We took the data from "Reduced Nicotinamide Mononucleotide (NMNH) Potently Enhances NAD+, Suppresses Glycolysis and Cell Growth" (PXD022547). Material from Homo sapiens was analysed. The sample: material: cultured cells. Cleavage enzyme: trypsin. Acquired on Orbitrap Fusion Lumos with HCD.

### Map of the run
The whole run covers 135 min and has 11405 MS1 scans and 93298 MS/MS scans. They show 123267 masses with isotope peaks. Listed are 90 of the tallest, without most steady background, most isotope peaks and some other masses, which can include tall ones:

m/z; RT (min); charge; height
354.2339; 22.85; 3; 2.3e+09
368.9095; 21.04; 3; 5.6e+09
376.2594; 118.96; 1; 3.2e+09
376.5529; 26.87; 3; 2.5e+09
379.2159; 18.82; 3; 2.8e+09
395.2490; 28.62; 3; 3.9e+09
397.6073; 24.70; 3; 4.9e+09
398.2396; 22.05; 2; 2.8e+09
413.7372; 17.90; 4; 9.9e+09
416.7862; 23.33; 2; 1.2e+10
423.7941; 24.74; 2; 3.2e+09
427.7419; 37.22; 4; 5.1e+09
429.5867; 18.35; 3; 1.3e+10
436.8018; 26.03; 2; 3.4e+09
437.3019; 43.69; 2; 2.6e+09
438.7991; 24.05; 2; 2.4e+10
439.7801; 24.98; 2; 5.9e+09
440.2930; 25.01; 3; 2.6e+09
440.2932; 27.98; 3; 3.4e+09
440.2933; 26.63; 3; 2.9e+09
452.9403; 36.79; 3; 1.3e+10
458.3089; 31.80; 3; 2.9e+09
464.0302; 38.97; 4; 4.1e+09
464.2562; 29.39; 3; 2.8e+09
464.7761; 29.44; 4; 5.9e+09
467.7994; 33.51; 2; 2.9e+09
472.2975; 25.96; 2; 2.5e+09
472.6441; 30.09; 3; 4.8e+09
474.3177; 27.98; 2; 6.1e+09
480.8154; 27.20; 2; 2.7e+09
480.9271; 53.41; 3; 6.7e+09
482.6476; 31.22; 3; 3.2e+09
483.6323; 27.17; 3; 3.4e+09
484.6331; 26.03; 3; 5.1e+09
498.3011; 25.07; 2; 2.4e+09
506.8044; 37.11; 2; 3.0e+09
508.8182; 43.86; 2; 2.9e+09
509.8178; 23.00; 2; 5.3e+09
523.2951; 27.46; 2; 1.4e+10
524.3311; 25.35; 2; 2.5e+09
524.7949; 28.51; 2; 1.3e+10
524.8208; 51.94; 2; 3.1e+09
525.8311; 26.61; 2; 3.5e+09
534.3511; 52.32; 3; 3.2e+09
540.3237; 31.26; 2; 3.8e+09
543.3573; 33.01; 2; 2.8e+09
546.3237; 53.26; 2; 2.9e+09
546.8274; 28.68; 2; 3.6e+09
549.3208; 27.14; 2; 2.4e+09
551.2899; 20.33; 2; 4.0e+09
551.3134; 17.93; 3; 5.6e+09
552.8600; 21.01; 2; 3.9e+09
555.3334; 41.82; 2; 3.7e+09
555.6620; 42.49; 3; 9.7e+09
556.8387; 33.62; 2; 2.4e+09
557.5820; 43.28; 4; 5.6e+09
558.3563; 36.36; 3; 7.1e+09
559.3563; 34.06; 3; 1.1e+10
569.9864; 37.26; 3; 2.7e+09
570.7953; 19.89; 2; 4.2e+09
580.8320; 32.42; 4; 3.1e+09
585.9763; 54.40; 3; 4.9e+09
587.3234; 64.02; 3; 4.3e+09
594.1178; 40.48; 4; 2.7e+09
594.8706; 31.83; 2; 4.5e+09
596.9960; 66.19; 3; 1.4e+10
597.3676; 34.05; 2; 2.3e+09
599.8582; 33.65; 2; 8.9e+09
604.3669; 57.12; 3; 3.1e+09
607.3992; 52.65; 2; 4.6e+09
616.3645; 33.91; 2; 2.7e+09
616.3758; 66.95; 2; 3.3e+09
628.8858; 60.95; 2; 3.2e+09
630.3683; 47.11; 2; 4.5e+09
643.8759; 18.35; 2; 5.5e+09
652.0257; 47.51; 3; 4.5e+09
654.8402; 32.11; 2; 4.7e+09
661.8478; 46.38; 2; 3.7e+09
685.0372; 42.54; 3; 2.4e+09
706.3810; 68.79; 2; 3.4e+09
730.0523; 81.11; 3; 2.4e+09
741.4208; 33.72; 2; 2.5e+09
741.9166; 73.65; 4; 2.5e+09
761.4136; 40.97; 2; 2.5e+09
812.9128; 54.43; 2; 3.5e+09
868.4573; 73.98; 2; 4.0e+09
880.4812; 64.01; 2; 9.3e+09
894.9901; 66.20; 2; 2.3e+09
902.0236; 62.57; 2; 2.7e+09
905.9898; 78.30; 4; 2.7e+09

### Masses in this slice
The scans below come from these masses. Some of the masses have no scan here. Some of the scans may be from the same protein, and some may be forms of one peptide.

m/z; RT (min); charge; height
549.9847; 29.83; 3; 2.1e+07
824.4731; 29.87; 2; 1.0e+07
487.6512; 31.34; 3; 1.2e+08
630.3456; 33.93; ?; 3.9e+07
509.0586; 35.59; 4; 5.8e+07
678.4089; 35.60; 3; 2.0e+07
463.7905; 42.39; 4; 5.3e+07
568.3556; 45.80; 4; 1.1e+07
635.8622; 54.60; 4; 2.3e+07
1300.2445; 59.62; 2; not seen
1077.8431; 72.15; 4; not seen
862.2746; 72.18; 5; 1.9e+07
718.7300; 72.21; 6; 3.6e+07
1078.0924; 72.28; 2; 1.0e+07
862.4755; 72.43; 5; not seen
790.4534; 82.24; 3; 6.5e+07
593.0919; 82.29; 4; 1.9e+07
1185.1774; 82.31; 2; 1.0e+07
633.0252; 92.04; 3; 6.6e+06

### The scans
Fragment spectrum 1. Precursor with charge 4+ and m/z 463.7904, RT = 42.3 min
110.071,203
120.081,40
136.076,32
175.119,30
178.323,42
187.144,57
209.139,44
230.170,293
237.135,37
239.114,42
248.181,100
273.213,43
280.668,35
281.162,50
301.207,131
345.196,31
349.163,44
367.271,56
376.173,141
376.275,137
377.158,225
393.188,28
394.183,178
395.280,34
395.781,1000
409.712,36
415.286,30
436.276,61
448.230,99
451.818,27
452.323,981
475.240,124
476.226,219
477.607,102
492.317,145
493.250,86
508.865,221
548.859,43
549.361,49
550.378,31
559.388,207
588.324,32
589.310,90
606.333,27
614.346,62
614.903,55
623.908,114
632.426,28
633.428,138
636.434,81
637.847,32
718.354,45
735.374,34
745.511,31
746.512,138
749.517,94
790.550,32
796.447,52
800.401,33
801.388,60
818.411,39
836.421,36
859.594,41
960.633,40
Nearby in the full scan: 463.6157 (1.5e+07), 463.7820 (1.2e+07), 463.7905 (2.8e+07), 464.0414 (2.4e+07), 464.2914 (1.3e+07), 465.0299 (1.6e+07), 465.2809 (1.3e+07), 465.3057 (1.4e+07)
Call: QQHVIETLIGK(tmt)K(tmt) (confidence 99%)
Protein: T-complex protein 1 subunit epsilon (CCT5, P48643)
Marked peaks:
376.275  y1
367.271  y2²⁺
790.550  y3
395.781  y3²⁺
452.323  y4²⁺
508.865  y5²⁺
559.388  y6²⁺
623.908  y7²⁺
394.183  b3
493.250  b4
606.333  b5
735.374  b6
836.421  b7
550.378  y6-H2O²⁺
614.903  y7-H2O²⁺
239.114  b2-H2O
376.173  b3-H2O
377.158  b3-NH3
475.240  b4-H2O
476.226  b4-NH3
588.324  b5-H2O
589.310  b5-NH3
718.354  b6-NH3
818.411  b7-H2O
409.712  b7-H2O²⁺
209.139  int HV-CO
237.135  int HV
415.286  int GK(tmt)
110.071  immonium H
230.170  intact tag

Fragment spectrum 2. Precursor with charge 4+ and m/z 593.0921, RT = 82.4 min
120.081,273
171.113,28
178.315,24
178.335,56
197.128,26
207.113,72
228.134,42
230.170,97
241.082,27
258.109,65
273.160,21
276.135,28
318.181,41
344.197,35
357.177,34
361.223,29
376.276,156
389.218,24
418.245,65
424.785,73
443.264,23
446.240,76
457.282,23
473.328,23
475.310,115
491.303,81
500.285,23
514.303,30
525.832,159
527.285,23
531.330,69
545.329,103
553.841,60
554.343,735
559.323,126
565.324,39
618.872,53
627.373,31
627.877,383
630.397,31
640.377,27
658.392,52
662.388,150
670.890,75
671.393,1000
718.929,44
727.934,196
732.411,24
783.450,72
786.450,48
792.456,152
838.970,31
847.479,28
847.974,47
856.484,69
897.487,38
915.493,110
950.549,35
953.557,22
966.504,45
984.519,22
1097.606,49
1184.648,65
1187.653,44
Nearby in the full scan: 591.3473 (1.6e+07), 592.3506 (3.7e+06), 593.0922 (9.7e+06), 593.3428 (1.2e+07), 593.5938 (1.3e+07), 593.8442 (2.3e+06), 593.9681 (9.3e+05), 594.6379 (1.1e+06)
Call: LGFAGLVQEISFGTTK(tmt)DK(tmt) (confidence 99%)
Protein: T-complex protein 1 subunit epsilon (CCT5, P48643)
Marked peaks:
376.276  y1
491.303  y2
424.785  y3²⁺
475.310  y4²⁺
525.832  y5²⁺
554.343  y6²⁺
627.877  y7²⁺
671.393  y8²⁺
727.934  y9²⁺
792.456  y10²⁺
856.484  y11²⁺
171.113  b2
318.181  b3
389.218  b4
446.240  b5
559.323  b6
658.392  b7
786.450  b8
915.493  b9
618.872  y7-H2O²⁺
662.388  y8-H2O²⁺
718.929  y9-H2O²⁺
783.450  y10-H2O²⁺
847.479  y11-H2O²⁺
847.974  y11-NH3²⁺
953.557  y13-H2O²⁺
640.377  b7-H2O
897.487  b9-H2O
1097.606  b11-H2O
361.223  a4
418.245  a5
531.330  a6
630.397  a7
228.134  int VQ
258.109  int QE
276.135  int GFA
357.177  int VQE
120.081  immonium F
230.170  intact tag

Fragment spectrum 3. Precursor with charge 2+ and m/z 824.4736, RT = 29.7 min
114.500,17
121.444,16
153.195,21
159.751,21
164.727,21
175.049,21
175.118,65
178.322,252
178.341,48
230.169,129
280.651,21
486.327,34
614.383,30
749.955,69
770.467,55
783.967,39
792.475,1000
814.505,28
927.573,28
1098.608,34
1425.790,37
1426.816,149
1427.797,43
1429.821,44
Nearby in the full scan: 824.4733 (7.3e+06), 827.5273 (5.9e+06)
Call: K(tmt)QQISLATQM(ox)VR (confidence 50%); or (tmt)-KQQISLATQM(ox)VR (confidence 35%)
Protein: T-complex protein 1 subunit epsilon (CCT5, P48643), if the peptide is right
Marked peaks, assuming the first:
175.118  y1
486.327  b2
614.383  b3
814.505  b5
927.573  b6
792.475  p-CH4SO²⁺
230.169  intact tag

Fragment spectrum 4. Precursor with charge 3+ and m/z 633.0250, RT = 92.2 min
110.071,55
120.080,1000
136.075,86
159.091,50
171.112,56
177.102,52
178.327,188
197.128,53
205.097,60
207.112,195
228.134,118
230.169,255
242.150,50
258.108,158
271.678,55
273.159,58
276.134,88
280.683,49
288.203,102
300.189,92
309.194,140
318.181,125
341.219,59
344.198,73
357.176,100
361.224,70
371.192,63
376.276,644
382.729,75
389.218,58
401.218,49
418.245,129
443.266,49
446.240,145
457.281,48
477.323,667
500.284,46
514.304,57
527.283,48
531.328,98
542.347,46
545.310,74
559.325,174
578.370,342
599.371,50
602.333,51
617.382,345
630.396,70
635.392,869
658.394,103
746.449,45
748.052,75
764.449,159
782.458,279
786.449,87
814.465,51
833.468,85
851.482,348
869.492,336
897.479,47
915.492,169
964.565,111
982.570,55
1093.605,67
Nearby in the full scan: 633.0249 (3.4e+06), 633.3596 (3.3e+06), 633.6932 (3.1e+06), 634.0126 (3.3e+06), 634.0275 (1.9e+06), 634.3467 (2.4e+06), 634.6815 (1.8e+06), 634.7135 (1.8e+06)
Against scan 2, the neutral mass is about 472.29 Da lighter. Shared peaks include scan 2's b3, b4, b5, b6, b7, b8, b9 and y1.
Call: LGFAGLVQEISFGTTK(tmt) (confidence 99%)
Protein: T-complex protein 1 subunit epsilon (CCT5, P48643)
Marked peaks:
376.276  y1
477.323  y2
578.370  y3
635.392  y4
782.458  y5
869.492  y6
982.570  y7
171.112  b2
318.181  b3
389.218  b4
446.240  b5
559.325  b6
658.394  b7
786.449  b8
915.492  b9
280.683  y3-H2O²⁺
617.382  y4-H2O
309.194  y4-H2O²⁺
764.449  y5-H2O
382.729  y5-H2O²⁺
851.482  y6-H2O
964.565  y7-H2O
1093.605  y8-H2O
897.479  b9-H2O
361.224  a4
418.245  a5
531.328  a6
630.396  a7
177.102  int GF-CO
205.097  int GF
228.134  int VQ
242.150  int AGL
258.108  int QE
276.134  int GFA
341.219  int LVQ
357.176  int VQE
371.192  int QEI
120.080  immonium F
230.169  intact tag

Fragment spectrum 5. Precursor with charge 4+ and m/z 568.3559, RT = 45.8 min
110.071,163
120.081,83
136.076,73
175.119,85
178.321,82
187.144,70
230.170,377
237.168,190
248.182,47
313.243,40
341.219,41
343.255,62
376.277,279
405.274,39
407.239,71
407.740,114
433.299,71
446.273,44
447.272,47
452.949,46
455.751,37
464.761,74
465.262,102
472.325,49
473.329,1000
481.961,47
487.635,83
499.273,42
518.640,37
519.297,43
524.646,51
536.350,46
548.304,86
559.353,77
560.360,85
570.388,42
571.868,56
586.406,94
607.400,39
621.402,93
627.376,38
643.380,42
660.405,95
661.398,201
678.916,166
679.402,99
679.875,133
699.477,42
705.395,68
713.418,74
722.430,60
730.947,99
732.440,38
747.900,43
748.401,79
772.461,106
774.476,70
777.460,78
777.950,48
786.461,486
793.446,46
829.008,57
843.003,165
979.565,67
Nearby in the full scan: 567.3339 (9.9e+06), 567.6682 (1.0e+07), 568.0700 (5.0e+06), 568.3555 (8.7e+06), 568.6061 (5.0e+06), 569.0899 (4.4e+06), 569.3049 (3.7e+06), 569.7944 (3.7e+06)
Call: (tmt)-KIDQK(tmt)AVDSQILPK(tmt) (confidence 50%); or K(tmt)IDQK(tmt)AVDSQILPK(tmt) (confidence 45%)
Protein: Large ribosomal subunit protein eL6 (RPL6, Q02878)
Marked peaks, assuming the first:
376.277  y1
473.329  y2
237.168  y2²⁺
586.406  y3
536.350  b5²⁺
571.868  b6²⁺
621.402  b7²⁺
678.916  b8²⁺
452.949  b8³⁺
722.430  b9²⁺
481.961  b9³⁺
786.461  b10²⁺
524.646  b10³⁺
843.003  b11²⁺
777.460  b10-H2O²⁺
777.950  b10-NH3²⁺
230.170  intact tag

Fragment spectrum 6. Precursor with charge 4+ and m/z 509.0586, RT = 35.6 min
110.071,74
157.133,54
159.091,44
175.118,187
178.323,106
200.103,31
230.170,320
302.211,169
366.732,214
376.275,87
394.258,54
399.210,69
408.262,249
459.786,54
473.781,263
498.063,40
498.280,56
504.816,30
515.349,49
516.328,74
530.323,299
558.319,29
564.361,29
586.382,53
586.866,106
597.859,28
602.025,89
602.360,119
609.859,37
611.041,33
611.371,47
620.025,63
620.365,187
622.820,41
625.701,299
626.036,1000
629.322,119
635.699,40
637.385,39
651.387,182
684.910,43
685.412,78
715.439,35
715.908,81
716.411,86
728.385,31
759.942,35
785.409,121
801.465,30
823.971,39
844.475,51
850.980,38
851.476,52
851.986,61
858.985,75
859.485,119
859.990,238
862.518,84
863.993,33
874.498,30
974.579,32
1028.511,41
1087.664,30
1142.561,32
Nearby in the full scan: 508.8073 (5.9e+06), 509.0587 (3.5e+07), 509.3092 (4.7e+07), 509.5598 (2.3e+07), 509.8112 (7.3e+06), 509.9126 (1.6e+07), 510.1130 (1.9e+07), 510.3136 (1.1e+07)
Call: (tmt)-GGNK(tmt)MIIEEAK(tmt)R (confidence 99%)
Protein: T-complex protein 1 subunit epsilon (CCT5, P48643)
Marked peaks:
175.118  y1
302.211  y3²⁺
366.732  y4²⁺
974.579  y6
1087.664  y7
609.859  y8²⁺
408.262  b4²⁺
473.781  b5²⁺
530.323  b6²⁺
586.866  b7²⁺
651.387  b8²⁺
715.908  b9²⁺
620.365  b11³⁺
515.349  y2-NH3
586.382  y3-NH3
715.439  y4-NH3
844.475  y5-NH3
230.170  intact tag
716.411  b9²⁺ iso1

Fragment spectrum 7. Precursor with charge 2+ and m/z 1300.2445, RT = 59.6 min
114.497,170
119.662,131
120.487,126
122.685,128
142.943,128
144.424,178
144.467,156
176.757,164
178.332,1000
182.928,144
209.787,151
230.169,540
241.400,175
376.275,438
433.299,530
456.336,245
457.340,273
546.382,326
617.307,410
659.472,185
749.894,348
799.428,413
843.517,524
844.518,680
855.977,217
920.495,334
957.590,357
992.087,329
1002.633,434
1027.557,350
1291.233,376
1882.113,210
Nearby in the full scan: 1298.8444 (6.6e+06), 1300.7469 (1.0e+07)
Call: (tmt)-GTNDMK(tmt)QQHVIETLIGK(tmt) (confidence 99%)
Protein: T-complex protein 1 subunit epsilon (CCT5, P48643)
Marked peaks:
376.275  y1
433.299  y2
546.382  y3
659.472  y4
1002.633  y7
992.087  y13²⁺
617.307  b4
749.894  b9²⁺
799.428  b10²⁺
855.977  b11²⁺
920.495  b12²⁺
1027.557  b14²⁺
1291.233  p-H2O²⁺
230.169  intact tag

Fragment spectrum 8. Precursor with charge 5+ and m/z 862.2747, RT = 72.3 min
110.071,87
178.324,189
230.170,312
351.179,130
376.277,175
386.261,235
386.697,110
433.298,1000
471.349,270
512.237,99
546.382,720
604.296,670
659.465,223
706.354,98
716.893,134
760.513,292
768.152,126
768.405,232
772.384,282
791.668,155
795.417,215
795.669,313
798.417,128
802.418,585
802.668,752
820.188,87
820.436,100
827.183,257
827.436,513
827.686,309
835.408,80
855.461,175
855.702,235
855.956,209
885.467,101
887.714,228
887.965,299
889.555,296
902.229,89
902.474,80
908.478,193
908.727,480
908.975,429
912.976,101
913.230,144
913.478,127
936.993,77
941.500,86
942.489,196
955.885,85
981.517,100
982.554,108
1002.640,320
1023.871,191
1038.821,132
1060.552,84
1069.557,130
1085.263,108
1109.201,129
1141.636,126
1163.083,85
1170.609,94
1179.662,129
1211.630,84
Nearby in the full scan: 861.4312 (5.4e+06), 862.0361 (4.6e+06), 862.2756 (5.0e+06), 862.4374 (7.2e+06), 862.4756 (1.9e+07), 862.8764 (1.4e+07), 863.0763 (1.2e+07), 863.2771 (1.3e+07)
Against scan 7, this peptide measures about 1707.86 Da heavier. Shared peaks include scan 7's y1, y2, y3, y4 and y7.
Call: (tmt)-EMNPALGIDC(cam)LHK(tmt)GTNDMK(tmt)QQHVIETLIGK(tmt) (confidence 99%)
Protein: T-complex protein 1 subunit epsilon (CCT5, P48643)
Marked peaks:
376.277  y1
433.298  y2
546.382  y3
659.465  y4
760.513  y5
889.555  y6
1002.640  y7
1141.636  y24³⁺
604.296  b3
772.384  b5
885.467  b6
942.489  b7
1170.609  b9
1163.083  b17²⁺
1023.871  b21³⁺
1069.557  b22³⁺
110.071  immonium H
230.170  intact tag

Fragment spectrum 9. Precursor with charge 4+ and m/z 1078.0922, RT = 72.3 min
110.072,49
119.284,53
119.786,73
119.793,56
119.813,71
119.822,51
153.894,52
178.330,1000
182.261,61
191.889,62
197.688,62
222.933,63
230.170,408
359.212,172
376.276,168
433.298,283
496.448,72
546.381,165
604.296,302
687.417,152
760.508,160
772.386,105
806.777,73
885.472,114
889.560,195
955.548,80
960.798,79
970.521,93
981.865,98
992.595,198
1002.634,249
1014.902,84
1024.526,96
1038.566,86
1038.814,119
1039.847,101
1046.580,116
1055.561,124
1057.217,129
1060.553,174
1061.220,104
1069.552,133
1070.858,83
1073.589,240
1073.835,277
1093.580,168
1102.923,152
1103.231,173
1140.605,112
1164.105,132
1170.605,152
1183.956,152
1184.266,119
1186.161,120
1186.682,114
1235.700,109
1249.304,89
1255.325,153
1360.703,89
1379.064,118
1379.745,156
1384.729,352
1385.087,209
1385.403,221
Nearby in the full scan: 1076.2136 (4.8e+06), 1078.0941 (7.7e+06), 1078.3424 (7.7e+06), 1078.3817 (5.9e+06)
Call: (tmt)-EMNPALGIDC(cam)LHK(tmt)GTNDMK(tmt)QQHVIETLIGK(tmt) as its M+2 isotope (confidence 85%)
Protein: T-complex protein 1 subunit epsilon (CCT5, P48643)
Marked peaks:
376.276  y1
433.298  y2
546.381  y3
760.508  y5
889.560  y6
1002.634  y7
955.548  y19³⁺
1046.580  y21³⁺
359.212  b1
604.296  b3
772.386  b5
885.472  b6
1055.561  b8
1170.605  b9
1069.552  b22³⁺
110.072  immonium H
230.170  intact tag

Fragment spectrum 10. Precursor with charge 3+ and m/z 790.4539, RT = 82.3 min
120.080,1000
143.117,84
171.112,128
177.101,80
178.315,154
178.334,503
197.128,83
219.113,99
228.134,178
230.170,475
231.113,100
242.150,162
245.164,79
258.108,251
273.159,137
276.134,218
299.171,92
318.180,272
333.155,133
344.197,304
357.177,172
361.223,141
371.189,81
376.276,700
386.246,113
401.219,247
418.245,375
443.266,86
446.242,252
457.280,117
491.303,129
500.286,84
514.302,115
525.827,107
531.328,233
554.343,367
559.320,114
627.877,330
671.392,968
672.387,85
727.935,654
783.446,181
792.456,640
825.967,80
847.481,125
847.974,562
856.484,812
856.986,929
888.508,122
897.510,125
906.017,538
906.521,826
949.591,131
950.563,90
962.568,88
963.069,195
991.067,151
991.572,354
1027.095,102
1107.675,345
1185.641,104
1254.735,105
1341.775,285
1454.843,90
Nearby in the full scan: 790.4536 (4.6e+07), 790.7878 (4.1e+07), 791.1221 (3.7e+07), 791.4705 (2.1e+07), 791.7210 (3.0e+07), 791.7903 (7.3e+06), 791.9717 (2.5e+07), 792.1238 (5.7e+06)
The same neutral mass as scan 2, at another charge and at about the same time. The peaks in common include scan 2's y2, y5²⁺, y6²⁺, y7²⁺, y8²⁺, y9²⁺, y10²⁺ and y11²⁺.
Call: LGFAGLVQEISFGTTK(tmt)DK(tmt) (confidence 99%)
Protein: T-complex protein 1 subunit epsilon (CCT5, P48643)
Marked peaks:
376.276  y1
491.303  y2
949.591  y4
525.827  y5²⁺
1107.675  y6
554.343  y6²⁺
1254.735  y7
627.877  y7²⁺
1341.775  y8
671.392  y8²⁺
1454.843  y9
727.935  y9²⁺
792.456  y10²⁺
856.484  y11²⁺
906.017  y12²⁺
962.568  y13²⁺
991.067  y14²⁺
171.112  b2
318.180  b3
446.242  b5
559.320  b6
783.446  y10-H2O²⁺
847.481  y11-H2O²⁺
847.974  y11-NH3²⁺
897.510  y12-NH3²⁺
143.117  a2
418.245  a5
531.328  a6
219.113  int FA
228.134  int VQ
242.150  int AGL
258.108  int QE
276.134  int GFA
333.155  int GFAG
357.177  int VQE
371.189  int QEI
120.080  immonium F
230.170  intact tag
856.986  y11²⁺ iso1
906.521  y12²⁺ iso1
963.069  y13²⁺ iso1
991.572  y14²⁺ iso1

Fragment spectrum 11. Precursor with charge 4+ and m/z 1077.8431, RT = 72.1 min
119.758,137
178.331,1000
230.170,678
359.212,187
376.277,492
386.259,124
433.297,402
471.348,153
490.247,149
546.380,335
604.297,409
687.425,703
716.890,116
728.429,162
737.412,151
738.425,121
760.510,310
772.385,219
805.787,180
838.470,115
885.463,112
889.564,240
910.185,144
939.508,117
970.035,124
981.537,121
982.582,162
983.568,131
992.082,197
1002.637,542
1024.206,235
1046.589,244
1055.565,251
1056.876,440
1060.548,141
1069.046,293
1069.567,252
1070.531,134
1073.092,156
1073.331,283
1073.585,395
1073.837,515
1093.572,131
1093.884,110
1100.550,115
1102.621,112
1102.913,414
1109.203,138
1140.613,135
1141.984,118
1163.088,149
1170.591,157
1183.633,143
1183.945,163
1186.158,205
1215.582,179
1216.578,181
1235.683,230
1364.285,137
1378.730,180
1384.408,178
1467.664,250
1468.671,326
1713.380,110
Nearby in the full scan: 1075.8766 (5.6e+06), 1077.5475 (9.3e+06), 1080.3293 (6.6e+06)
Call: (tmt)-EMNPALGIDC(cam)LHK(tmt)GTNDMK(tmt)QQHVIETLIGK(tmt) as its M+1 isotope (confidence 99%)
Protein: T-complex protein 1 subunit epsilon (CCT5, P48643)
Marked peaks:
376.277  y1
433.297  y2
546.380  y3
760.510  y5
889.564  y6
1002.637  y7
992.082  y13²⁺
1364.285  y18²⁺
1046.589  y21³⁺
359.212  b1
490.247  b2
604.297  b3
772.385  b5
885.463  b6
1055.565  b8
1170.591  b9
1163.088  b17²⁺
1069.567  b22³⁺
983.568  y13-NH3²⁺
1073.092  p-H2O⁴⁺
1073.331  p-NH3⁴⁺
230.170  intact tag
1073.585  p-NH3⁴⁺ iso1
1073.837  p-NH3⁴⁺ iso2

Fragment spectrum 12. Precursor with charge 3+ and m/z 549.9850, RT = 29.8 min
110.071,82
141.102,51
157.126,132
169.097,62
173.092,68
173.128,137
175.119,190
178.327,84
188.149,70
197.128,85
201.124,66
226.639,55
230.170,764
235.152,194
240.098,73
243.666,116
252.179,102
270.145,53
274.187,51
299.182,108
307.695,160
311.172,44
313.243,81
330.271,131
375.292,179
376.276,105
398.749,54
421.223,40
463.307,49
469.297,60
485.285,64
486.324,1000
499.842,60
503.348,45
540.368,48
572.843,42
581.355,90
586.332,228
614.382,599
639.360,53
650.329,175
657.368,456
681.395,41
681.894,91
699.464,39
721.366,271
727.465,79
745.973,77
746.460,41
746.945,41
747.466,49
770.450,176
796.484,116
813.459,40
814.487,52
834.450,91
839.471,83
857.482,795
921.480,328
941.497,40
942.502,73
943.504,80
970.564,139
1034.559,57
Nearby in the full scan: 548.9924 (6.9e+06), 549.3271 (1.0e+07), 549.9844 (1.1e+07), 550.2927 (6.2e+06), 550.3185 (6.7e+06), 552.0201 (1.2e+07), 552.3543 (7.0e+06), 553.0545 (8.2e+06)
Call: K(tmt)QQISLATQM(ox)VR (confidence 98%)
Protein: T-complex protein 1 subunit epsilon (CCT5, P48643)
Marked peaks:
175.119  y1
274.187  y2
421.223  y3
650.329  y5
721.366  y6
834.450  y7
921.480  y8
1034.559  y9
486.324  b2
243.666  b2²⁺
614.382  b3
307.695  b3²⁺
727.465  b4
485.285  y4-CH4SO
586.332  y5-CH4SO
657.368  y6-CH4SO
770.450  y7-CH4SO
857.482  y8-CH4SO
970.564  y9-CH4SO
469.297  b2-NH3
235.152  b2-NH3²⁺
299.182  b3-NH3²⁺
796.484  b5-H2O
398.749  b5-H2O²⁺
330.271  a1
173.092  int AT
173.128  int IS-CO
201.124  int IS
230.170  intact tag

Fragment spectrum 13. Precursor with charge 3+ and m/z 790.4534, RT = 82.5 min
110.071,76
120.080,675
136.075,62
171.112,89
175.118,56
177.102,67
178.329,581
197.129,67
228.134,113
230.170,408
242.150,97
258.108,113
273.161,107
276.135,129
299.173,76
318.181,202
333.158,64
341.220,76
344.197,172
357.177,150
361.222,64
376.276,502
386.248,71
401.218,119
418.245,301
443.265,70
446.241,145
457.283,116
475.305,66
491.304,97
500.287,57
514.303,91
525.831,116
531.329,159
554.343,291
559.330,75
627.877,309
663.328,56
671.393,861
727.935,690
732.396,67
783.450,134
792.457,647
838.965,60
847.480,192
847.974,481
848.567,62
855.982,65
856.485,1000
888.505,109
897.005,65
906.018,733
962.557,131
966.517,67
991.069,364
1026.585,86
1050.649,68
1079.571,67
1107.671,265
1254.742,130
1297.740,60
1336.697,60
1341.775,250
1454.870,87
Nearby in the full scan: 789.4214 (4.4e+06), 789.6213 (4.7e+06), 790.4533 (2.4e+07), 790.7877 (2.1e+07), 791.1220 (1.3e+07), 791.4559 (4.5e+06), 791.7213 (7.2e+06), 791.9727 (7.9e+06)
The same neutral mass as scan 2, in a different charge state and at about the same time. The peaks in common include that scan's y4²⁺, y5²⁺, y6²⁺, y7²⁺, y8²⁺, y9²⁺, y10²⁺ and y11²⁺.
Call: LGFAGLVQEISFGTTK(tmt)DK(tmt) (confidence 99%)
Protein: T-complex protein 1 subunit epsilon (CCT5, P48643)
Marked peaks:
376.276  y1
491.304  y2
848.567  y3
475.305  y4²⁺
1050.649  y5
525.831  y5²⁺
1107.671  y6
554.343  y6²⁺
1254.742  y7
627.877  y7²⁺
1341.775  y8
671.393  y8²⁺
1454.870  y9
727.935  y9²⁺
792.457  y10²⁺
856.485  y11²⁺
906.018  y12²⁺
962.557  y13²⁺
991.069  y14²⁺
1026.585  y15²⁺
171.112  b2
318.181  b3
446.241  b5
559.330  b6
783.450  y10-H2O²⁺
847.480  y11-H2O²⁺
847.974  y11-NH3²⁺
897.005  y12-H2O²⁺
418.245  a5
531.329  a6
228.134  int VQ
242.150  int AGL
258.108  int QE
276.135  int GFA
333.158  int GFAG
341.220  int LVQ
357.177  int VQE
120.080  immonium F
230.170  intact tag

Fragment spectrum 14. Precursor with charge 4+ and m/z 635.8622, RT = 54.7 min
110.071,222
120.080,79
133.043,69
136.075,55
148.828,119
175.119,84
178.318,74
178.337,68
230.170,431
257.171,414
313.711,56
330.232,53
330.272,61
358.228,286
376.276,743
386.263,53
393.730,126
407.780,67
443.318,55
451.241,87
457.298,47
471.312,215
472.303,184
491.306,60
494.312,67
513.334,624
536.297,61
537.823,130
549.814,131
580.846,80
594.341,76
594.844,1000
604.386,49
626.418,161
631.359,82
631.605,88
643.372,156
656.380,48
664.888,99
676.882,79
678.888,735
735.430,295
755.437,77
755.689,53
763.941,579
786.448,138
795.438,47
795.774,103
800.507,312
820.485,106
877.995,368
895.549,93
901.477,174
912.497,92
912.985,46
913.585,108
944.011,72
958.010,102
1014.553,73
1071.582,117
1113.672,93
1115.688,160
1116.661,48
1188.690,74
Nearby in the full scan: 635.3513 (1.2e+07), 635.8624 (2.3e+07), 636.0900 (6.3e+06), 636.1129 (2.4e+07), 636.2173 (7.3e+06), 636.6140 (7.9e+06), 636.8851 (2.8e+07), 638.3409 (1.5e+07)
Call: (tmt)-QVK(tmt)EMNPALGIDC(cam)LHK(tmt) (confidence 99%)
Protein: T-complex protein 1 subunit epsilon (CCT5, P48643)
Marked peaks:
376.276  y1
513.334  y2
257.171  y2²⁺
626.418  y3
313.711  y3²⁺
786.448  y4
393.730  y4²⁺
901.477  y5
451.241  y5²⁺
1014.553  y6
1071.582  y7
536.297  y7²⁺
676.882  y10²⁺
358.228  b1
457.298  b2
407.780  b3²⁺
472.303  b4²⁺
537.823  b5²⁺
1188.690  b6
594.844  b6²⁺
643.372  b7²⁺
678.888  b8²⁺
735.430  b9²⁺
763.941  b10²⁺
820.485  b11²⁺
877.995  b12²⁺
958.010  b13²⁺
330.232  a1
631.359  p-H2O⁴⁺
631.605  p-NH3⁴⁺
110.071  immonium H
133.043  immonium C(cam)
230.170  intact tag

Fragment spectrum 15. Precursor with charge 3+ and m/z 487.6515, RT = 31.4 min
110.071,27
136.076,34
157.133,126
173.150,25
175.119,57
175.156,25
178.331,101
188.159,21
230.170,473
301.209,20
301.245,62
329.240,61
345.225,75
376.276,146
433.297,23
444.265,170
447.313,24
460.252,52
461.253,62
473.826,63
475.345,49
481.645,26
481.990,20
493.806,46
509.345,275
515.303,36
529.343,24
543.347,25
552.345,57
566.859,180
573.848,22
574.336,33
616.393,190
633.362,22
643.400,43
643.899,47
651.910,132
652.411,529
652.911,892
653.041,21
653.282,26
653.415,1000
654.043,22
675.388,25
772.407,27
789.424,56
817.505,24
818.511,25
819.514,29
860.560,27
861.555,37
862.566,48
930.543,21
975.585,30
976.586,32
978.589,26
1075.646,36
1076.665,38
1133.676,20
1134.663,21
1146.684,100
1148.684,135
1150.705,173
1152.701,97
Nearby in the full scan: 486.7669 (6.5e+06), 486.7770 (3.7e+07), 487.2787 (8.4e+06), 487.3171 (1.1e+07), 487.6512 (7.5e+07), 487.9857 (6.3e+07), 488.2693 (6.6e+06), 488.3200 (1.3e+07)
Call: (tmt)-VDAGGK(tmt)VK(tmt) (confidence 98%)
Protein: Large ribosomal subunit protein eL6 (RPL6, Q02878)
Marked peaks:
376.276  y1
475.345  y2
473.826  y5²⁺
509.345  y6²⁺
566.859  y7²⁺
329.240  b1
444.265  b2
515.303  b3
493.806  b6²⁺
301.245  a1
481.645  p-H2O³⁺
230.170  intact tag

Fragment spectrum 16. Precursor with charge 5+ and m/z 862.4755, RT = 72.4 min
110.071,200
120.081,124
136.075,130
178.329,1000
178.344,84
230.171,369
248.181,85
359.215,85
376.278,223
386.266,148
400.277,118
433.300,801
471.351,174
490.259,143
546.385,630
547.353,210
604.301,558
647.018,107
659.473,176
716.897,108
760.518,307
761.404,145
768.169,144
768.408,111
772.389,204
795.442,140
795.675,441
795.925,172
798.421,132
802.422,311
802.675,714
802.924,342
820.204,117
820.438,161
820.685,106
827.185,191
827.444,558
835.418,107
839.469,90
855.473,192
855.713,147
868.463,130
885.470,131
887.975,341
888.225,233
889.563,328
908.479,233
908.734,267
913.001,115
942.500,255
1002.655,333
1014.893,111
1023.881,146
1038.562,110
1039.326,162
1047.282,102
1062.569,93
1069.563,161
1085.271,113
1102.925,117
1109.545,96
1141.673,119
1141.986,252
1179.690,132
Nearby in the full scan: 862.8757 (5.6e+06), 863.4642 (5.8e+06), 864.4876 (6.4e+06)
Call: (tmt)-EMNPALGIDC(cam)LHK(tmt)GTNDMK(tmt)QQHVIETLIGK(tmt) as its M+1 isotope (confidence 98%)
Protein: T-complex protein 1 subunit epsilon (CCT5, P48643)
Marked peaks:
376.278  y1
433.300  y2
546.385  y3
659.473  y4
760.518  y5
889.563  y6
1002.655  y7
359.215  b1
490.259  b2
604.301  b3
772.389  b5
885.470  b6
942.500  b7
1023.881  b21³⁺
1069.563  b22³⁺
1038.562  b8-NH3
110.071  immonium H
230.171  intact tag

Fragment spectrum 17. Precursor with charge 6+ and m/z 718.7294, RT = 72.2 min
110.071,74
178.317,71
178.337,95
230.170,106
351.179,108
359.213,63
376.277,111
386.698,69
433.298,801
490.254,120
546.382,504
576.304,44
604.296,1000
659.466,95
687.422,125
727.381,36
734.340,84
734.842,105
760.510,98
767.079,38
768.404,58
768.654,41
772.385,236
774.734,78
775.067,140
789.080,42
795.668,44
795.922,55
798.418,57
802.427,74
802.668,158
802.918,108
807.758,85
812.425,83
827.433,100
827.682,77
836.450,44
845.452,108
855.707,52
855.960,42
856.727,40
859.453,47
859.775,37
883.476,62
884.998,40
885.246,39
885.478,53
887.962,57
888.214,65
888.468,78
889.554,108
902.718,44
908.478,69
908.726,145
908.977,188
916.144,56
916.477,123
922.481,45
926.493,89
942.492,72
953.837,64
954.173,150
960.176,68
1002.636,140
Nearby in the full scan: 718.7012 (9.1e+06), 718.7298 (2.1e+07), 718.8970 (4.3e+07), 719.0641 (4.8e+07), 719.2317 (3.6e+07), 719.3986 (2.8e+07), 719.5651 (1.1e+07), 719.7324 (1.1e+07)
Same neutral mass as scan 8, in a different charge state and at about the same time. Recurring here: that scan's b7, y1, y2, y3, y4, y5, y6 and y7.
Call: (tmt)-EMNPALGIDC(cam)LHK(tmt)GTNDMK(tmt)QQHVIETLIGK(tmt) (confidence 90%)
Protein: T-complex protein 1 subunit epsilon (CCT5, P48643)
Marked peaks:
376.277  y1
433.298  y2
546.382  y3
659.466  y4
760.510  y5
889.554  y6
1002.636  y7
359.213  b1
490.254  b2
604.296  b3
772.385  b5
885.478  b6
942.492  b7
576.304  a3
110.071  immonium H
230.170  intact tag

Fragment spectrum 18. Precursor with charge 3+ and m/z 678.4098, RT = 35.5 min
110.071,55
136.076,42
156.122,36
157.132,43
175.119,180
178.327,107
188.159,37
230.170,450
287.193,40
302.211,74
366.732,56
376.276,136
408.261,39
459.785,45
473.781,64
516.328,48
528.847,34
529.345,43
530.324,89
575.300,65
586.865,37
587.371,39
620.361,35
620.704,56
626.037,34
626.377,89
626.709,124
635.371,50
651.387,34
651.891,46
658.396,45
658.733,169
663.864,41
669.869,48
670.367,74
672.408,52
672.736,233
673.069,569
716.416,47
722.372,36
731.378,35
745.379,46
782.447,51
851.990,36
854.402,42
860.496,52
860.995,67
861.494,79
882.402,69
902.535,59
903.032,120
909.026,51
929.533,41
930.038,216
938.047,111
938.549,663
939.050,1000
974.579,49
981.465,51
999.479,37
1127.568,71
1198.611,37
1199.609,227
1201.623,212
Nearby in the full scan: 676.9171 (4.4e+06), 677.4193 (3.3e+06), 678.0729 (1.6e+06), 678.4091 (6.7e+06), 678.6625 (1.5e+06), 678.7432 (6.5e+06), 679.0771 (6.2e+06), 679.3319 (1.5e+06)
The same neutral mass as scan 6, at another charge and at about the same time. Recurring here: that scan's b5²⁺, b6²⁺, b7²⁺, b8²⁺, y1, y3²⁺, y4²⁺ and y6.
Call: (tmt)-GGNK(tmt)MIIEEAK(tmt)R (confidence 99%)
Protein: T-complex protein 1 subunit epsilon (CCT5, P48643)
Marked peaks:
175.119  y1
302.211  y3²⁺
366.732  y4²⁺
861.494  y5
974.579  y6
287.193  b1
408.261  b4²⁺
473.781  b5²⁺
530.324  b6²⁺
586.865  b7²⁺
651.387  b8²⁺
929.533  b5-NH3
672.408  p-H2O³⁺
672.736  p-NH3³⁺
230.170  intact tag
587.371  b7²⁺ iso1
651.891  b8²⁺ iso1
Likely also present: (tmt)-GSSNFC(cam)VK(tmt) (2+, m/z 678.87): y1 376.276, b4 575.300, y3 635.371, b5 722.372, y4 782.447, b6 882.402, b7 981.465

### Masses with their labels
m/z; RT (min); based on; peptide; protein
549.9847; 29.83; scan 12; K(tmt)QQISLATQM(ox)VR; CCT5
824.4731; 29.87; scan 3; K(tmt)QQISLATQM(ox)VR (only a guess); CCT5, if the peptide is right
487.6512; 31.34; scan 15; (tmt)-VDAGGK(tmt)VK(tmt); RPL6
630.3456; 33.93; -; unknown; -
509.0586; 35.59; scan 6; (tmt)-GGNK(tmt)MIIEEAK(tmt)R; CCT5
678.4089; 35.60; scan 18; (tmt)-GGNK(tmt)MIIEEAK(tmt)R; CCT5
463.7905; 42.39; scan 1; QQHVIETLIGK(tmt)K(tmt); CCT5
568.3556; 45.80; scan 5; (tmt)-KIDQK(tmt)AVDSQILPK(tmt) (site uncertain); RPL6
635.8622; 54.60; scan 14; (tmt)-QVK(tmt)EMNPALGIDC(cam)LHK(tmt); CCT5
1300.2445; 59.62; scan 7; (tmt)-GTNDMK(tmt)QQHVIETLIGK(tmt); CCT5
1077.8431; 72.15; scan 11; (tmt)-EMNPALGIDC(cam)LHK(tmt)GTNDMK(tmt)QQHVIETLIGK(tmt) as its M+1 isotope; CCT5
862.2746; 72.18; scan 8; (tmt)-EMNPALGIDC(cam)LHK(tmt)GTNDMK(tmt)QQHVIETLIGK(tmt); CCT5
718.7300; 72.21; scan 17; (tmt)-EMNPALGIDC(cam)LHK(tmt)GTNDMK(tmt)QQHVIETLIGK(tmt); CCT5
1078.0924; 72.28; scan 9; (tmt)-EMNPALGIDC(cam)LHK(tmt)GTNDMK(tmt)QQHVIETLIGK(tmt) as its M+2 isotope; CCT5
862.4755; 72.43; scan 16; (tmt)-EMNPALGIDC(cam)LHK(tmt)GTNDMK(tmt)QQHVIETLIGK(tmt) as its M+1 isotope; CCT5
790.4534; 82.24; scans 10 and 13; LGFAGLVQEISFGTTK(tmt)DK(tmt); CCT5
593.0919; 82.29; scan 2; LGFAGLVQEISFGTTK(tmt)DK(tmt); CCT5
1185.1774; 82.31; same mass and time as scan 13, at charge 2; LGFAGLVQEISFGTTK(tmt)DK(tmt); CCT5
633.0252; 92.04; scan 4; LGFAGLVQEISFGTTK(tmt); CCT5

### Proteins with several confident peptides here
- Scans 1, 2, 4, 6, 7, 8, 9, 10, 11, 12, 13, 14, 16, 17 and 18: 8 peptides of T-complex protein 1 subunit epsilon (CCT5, P48643). These scans cover residues 353-370, 389-400 and 481-525 of its 541 residues. Scan 3 may belong here too.
- Scans 5 and 15: 2 peptides of Large ribosomal subunit protein eL6 (RPL6, Q02878). These scans cover residues 21-28 and 247-260 of its 288 residues.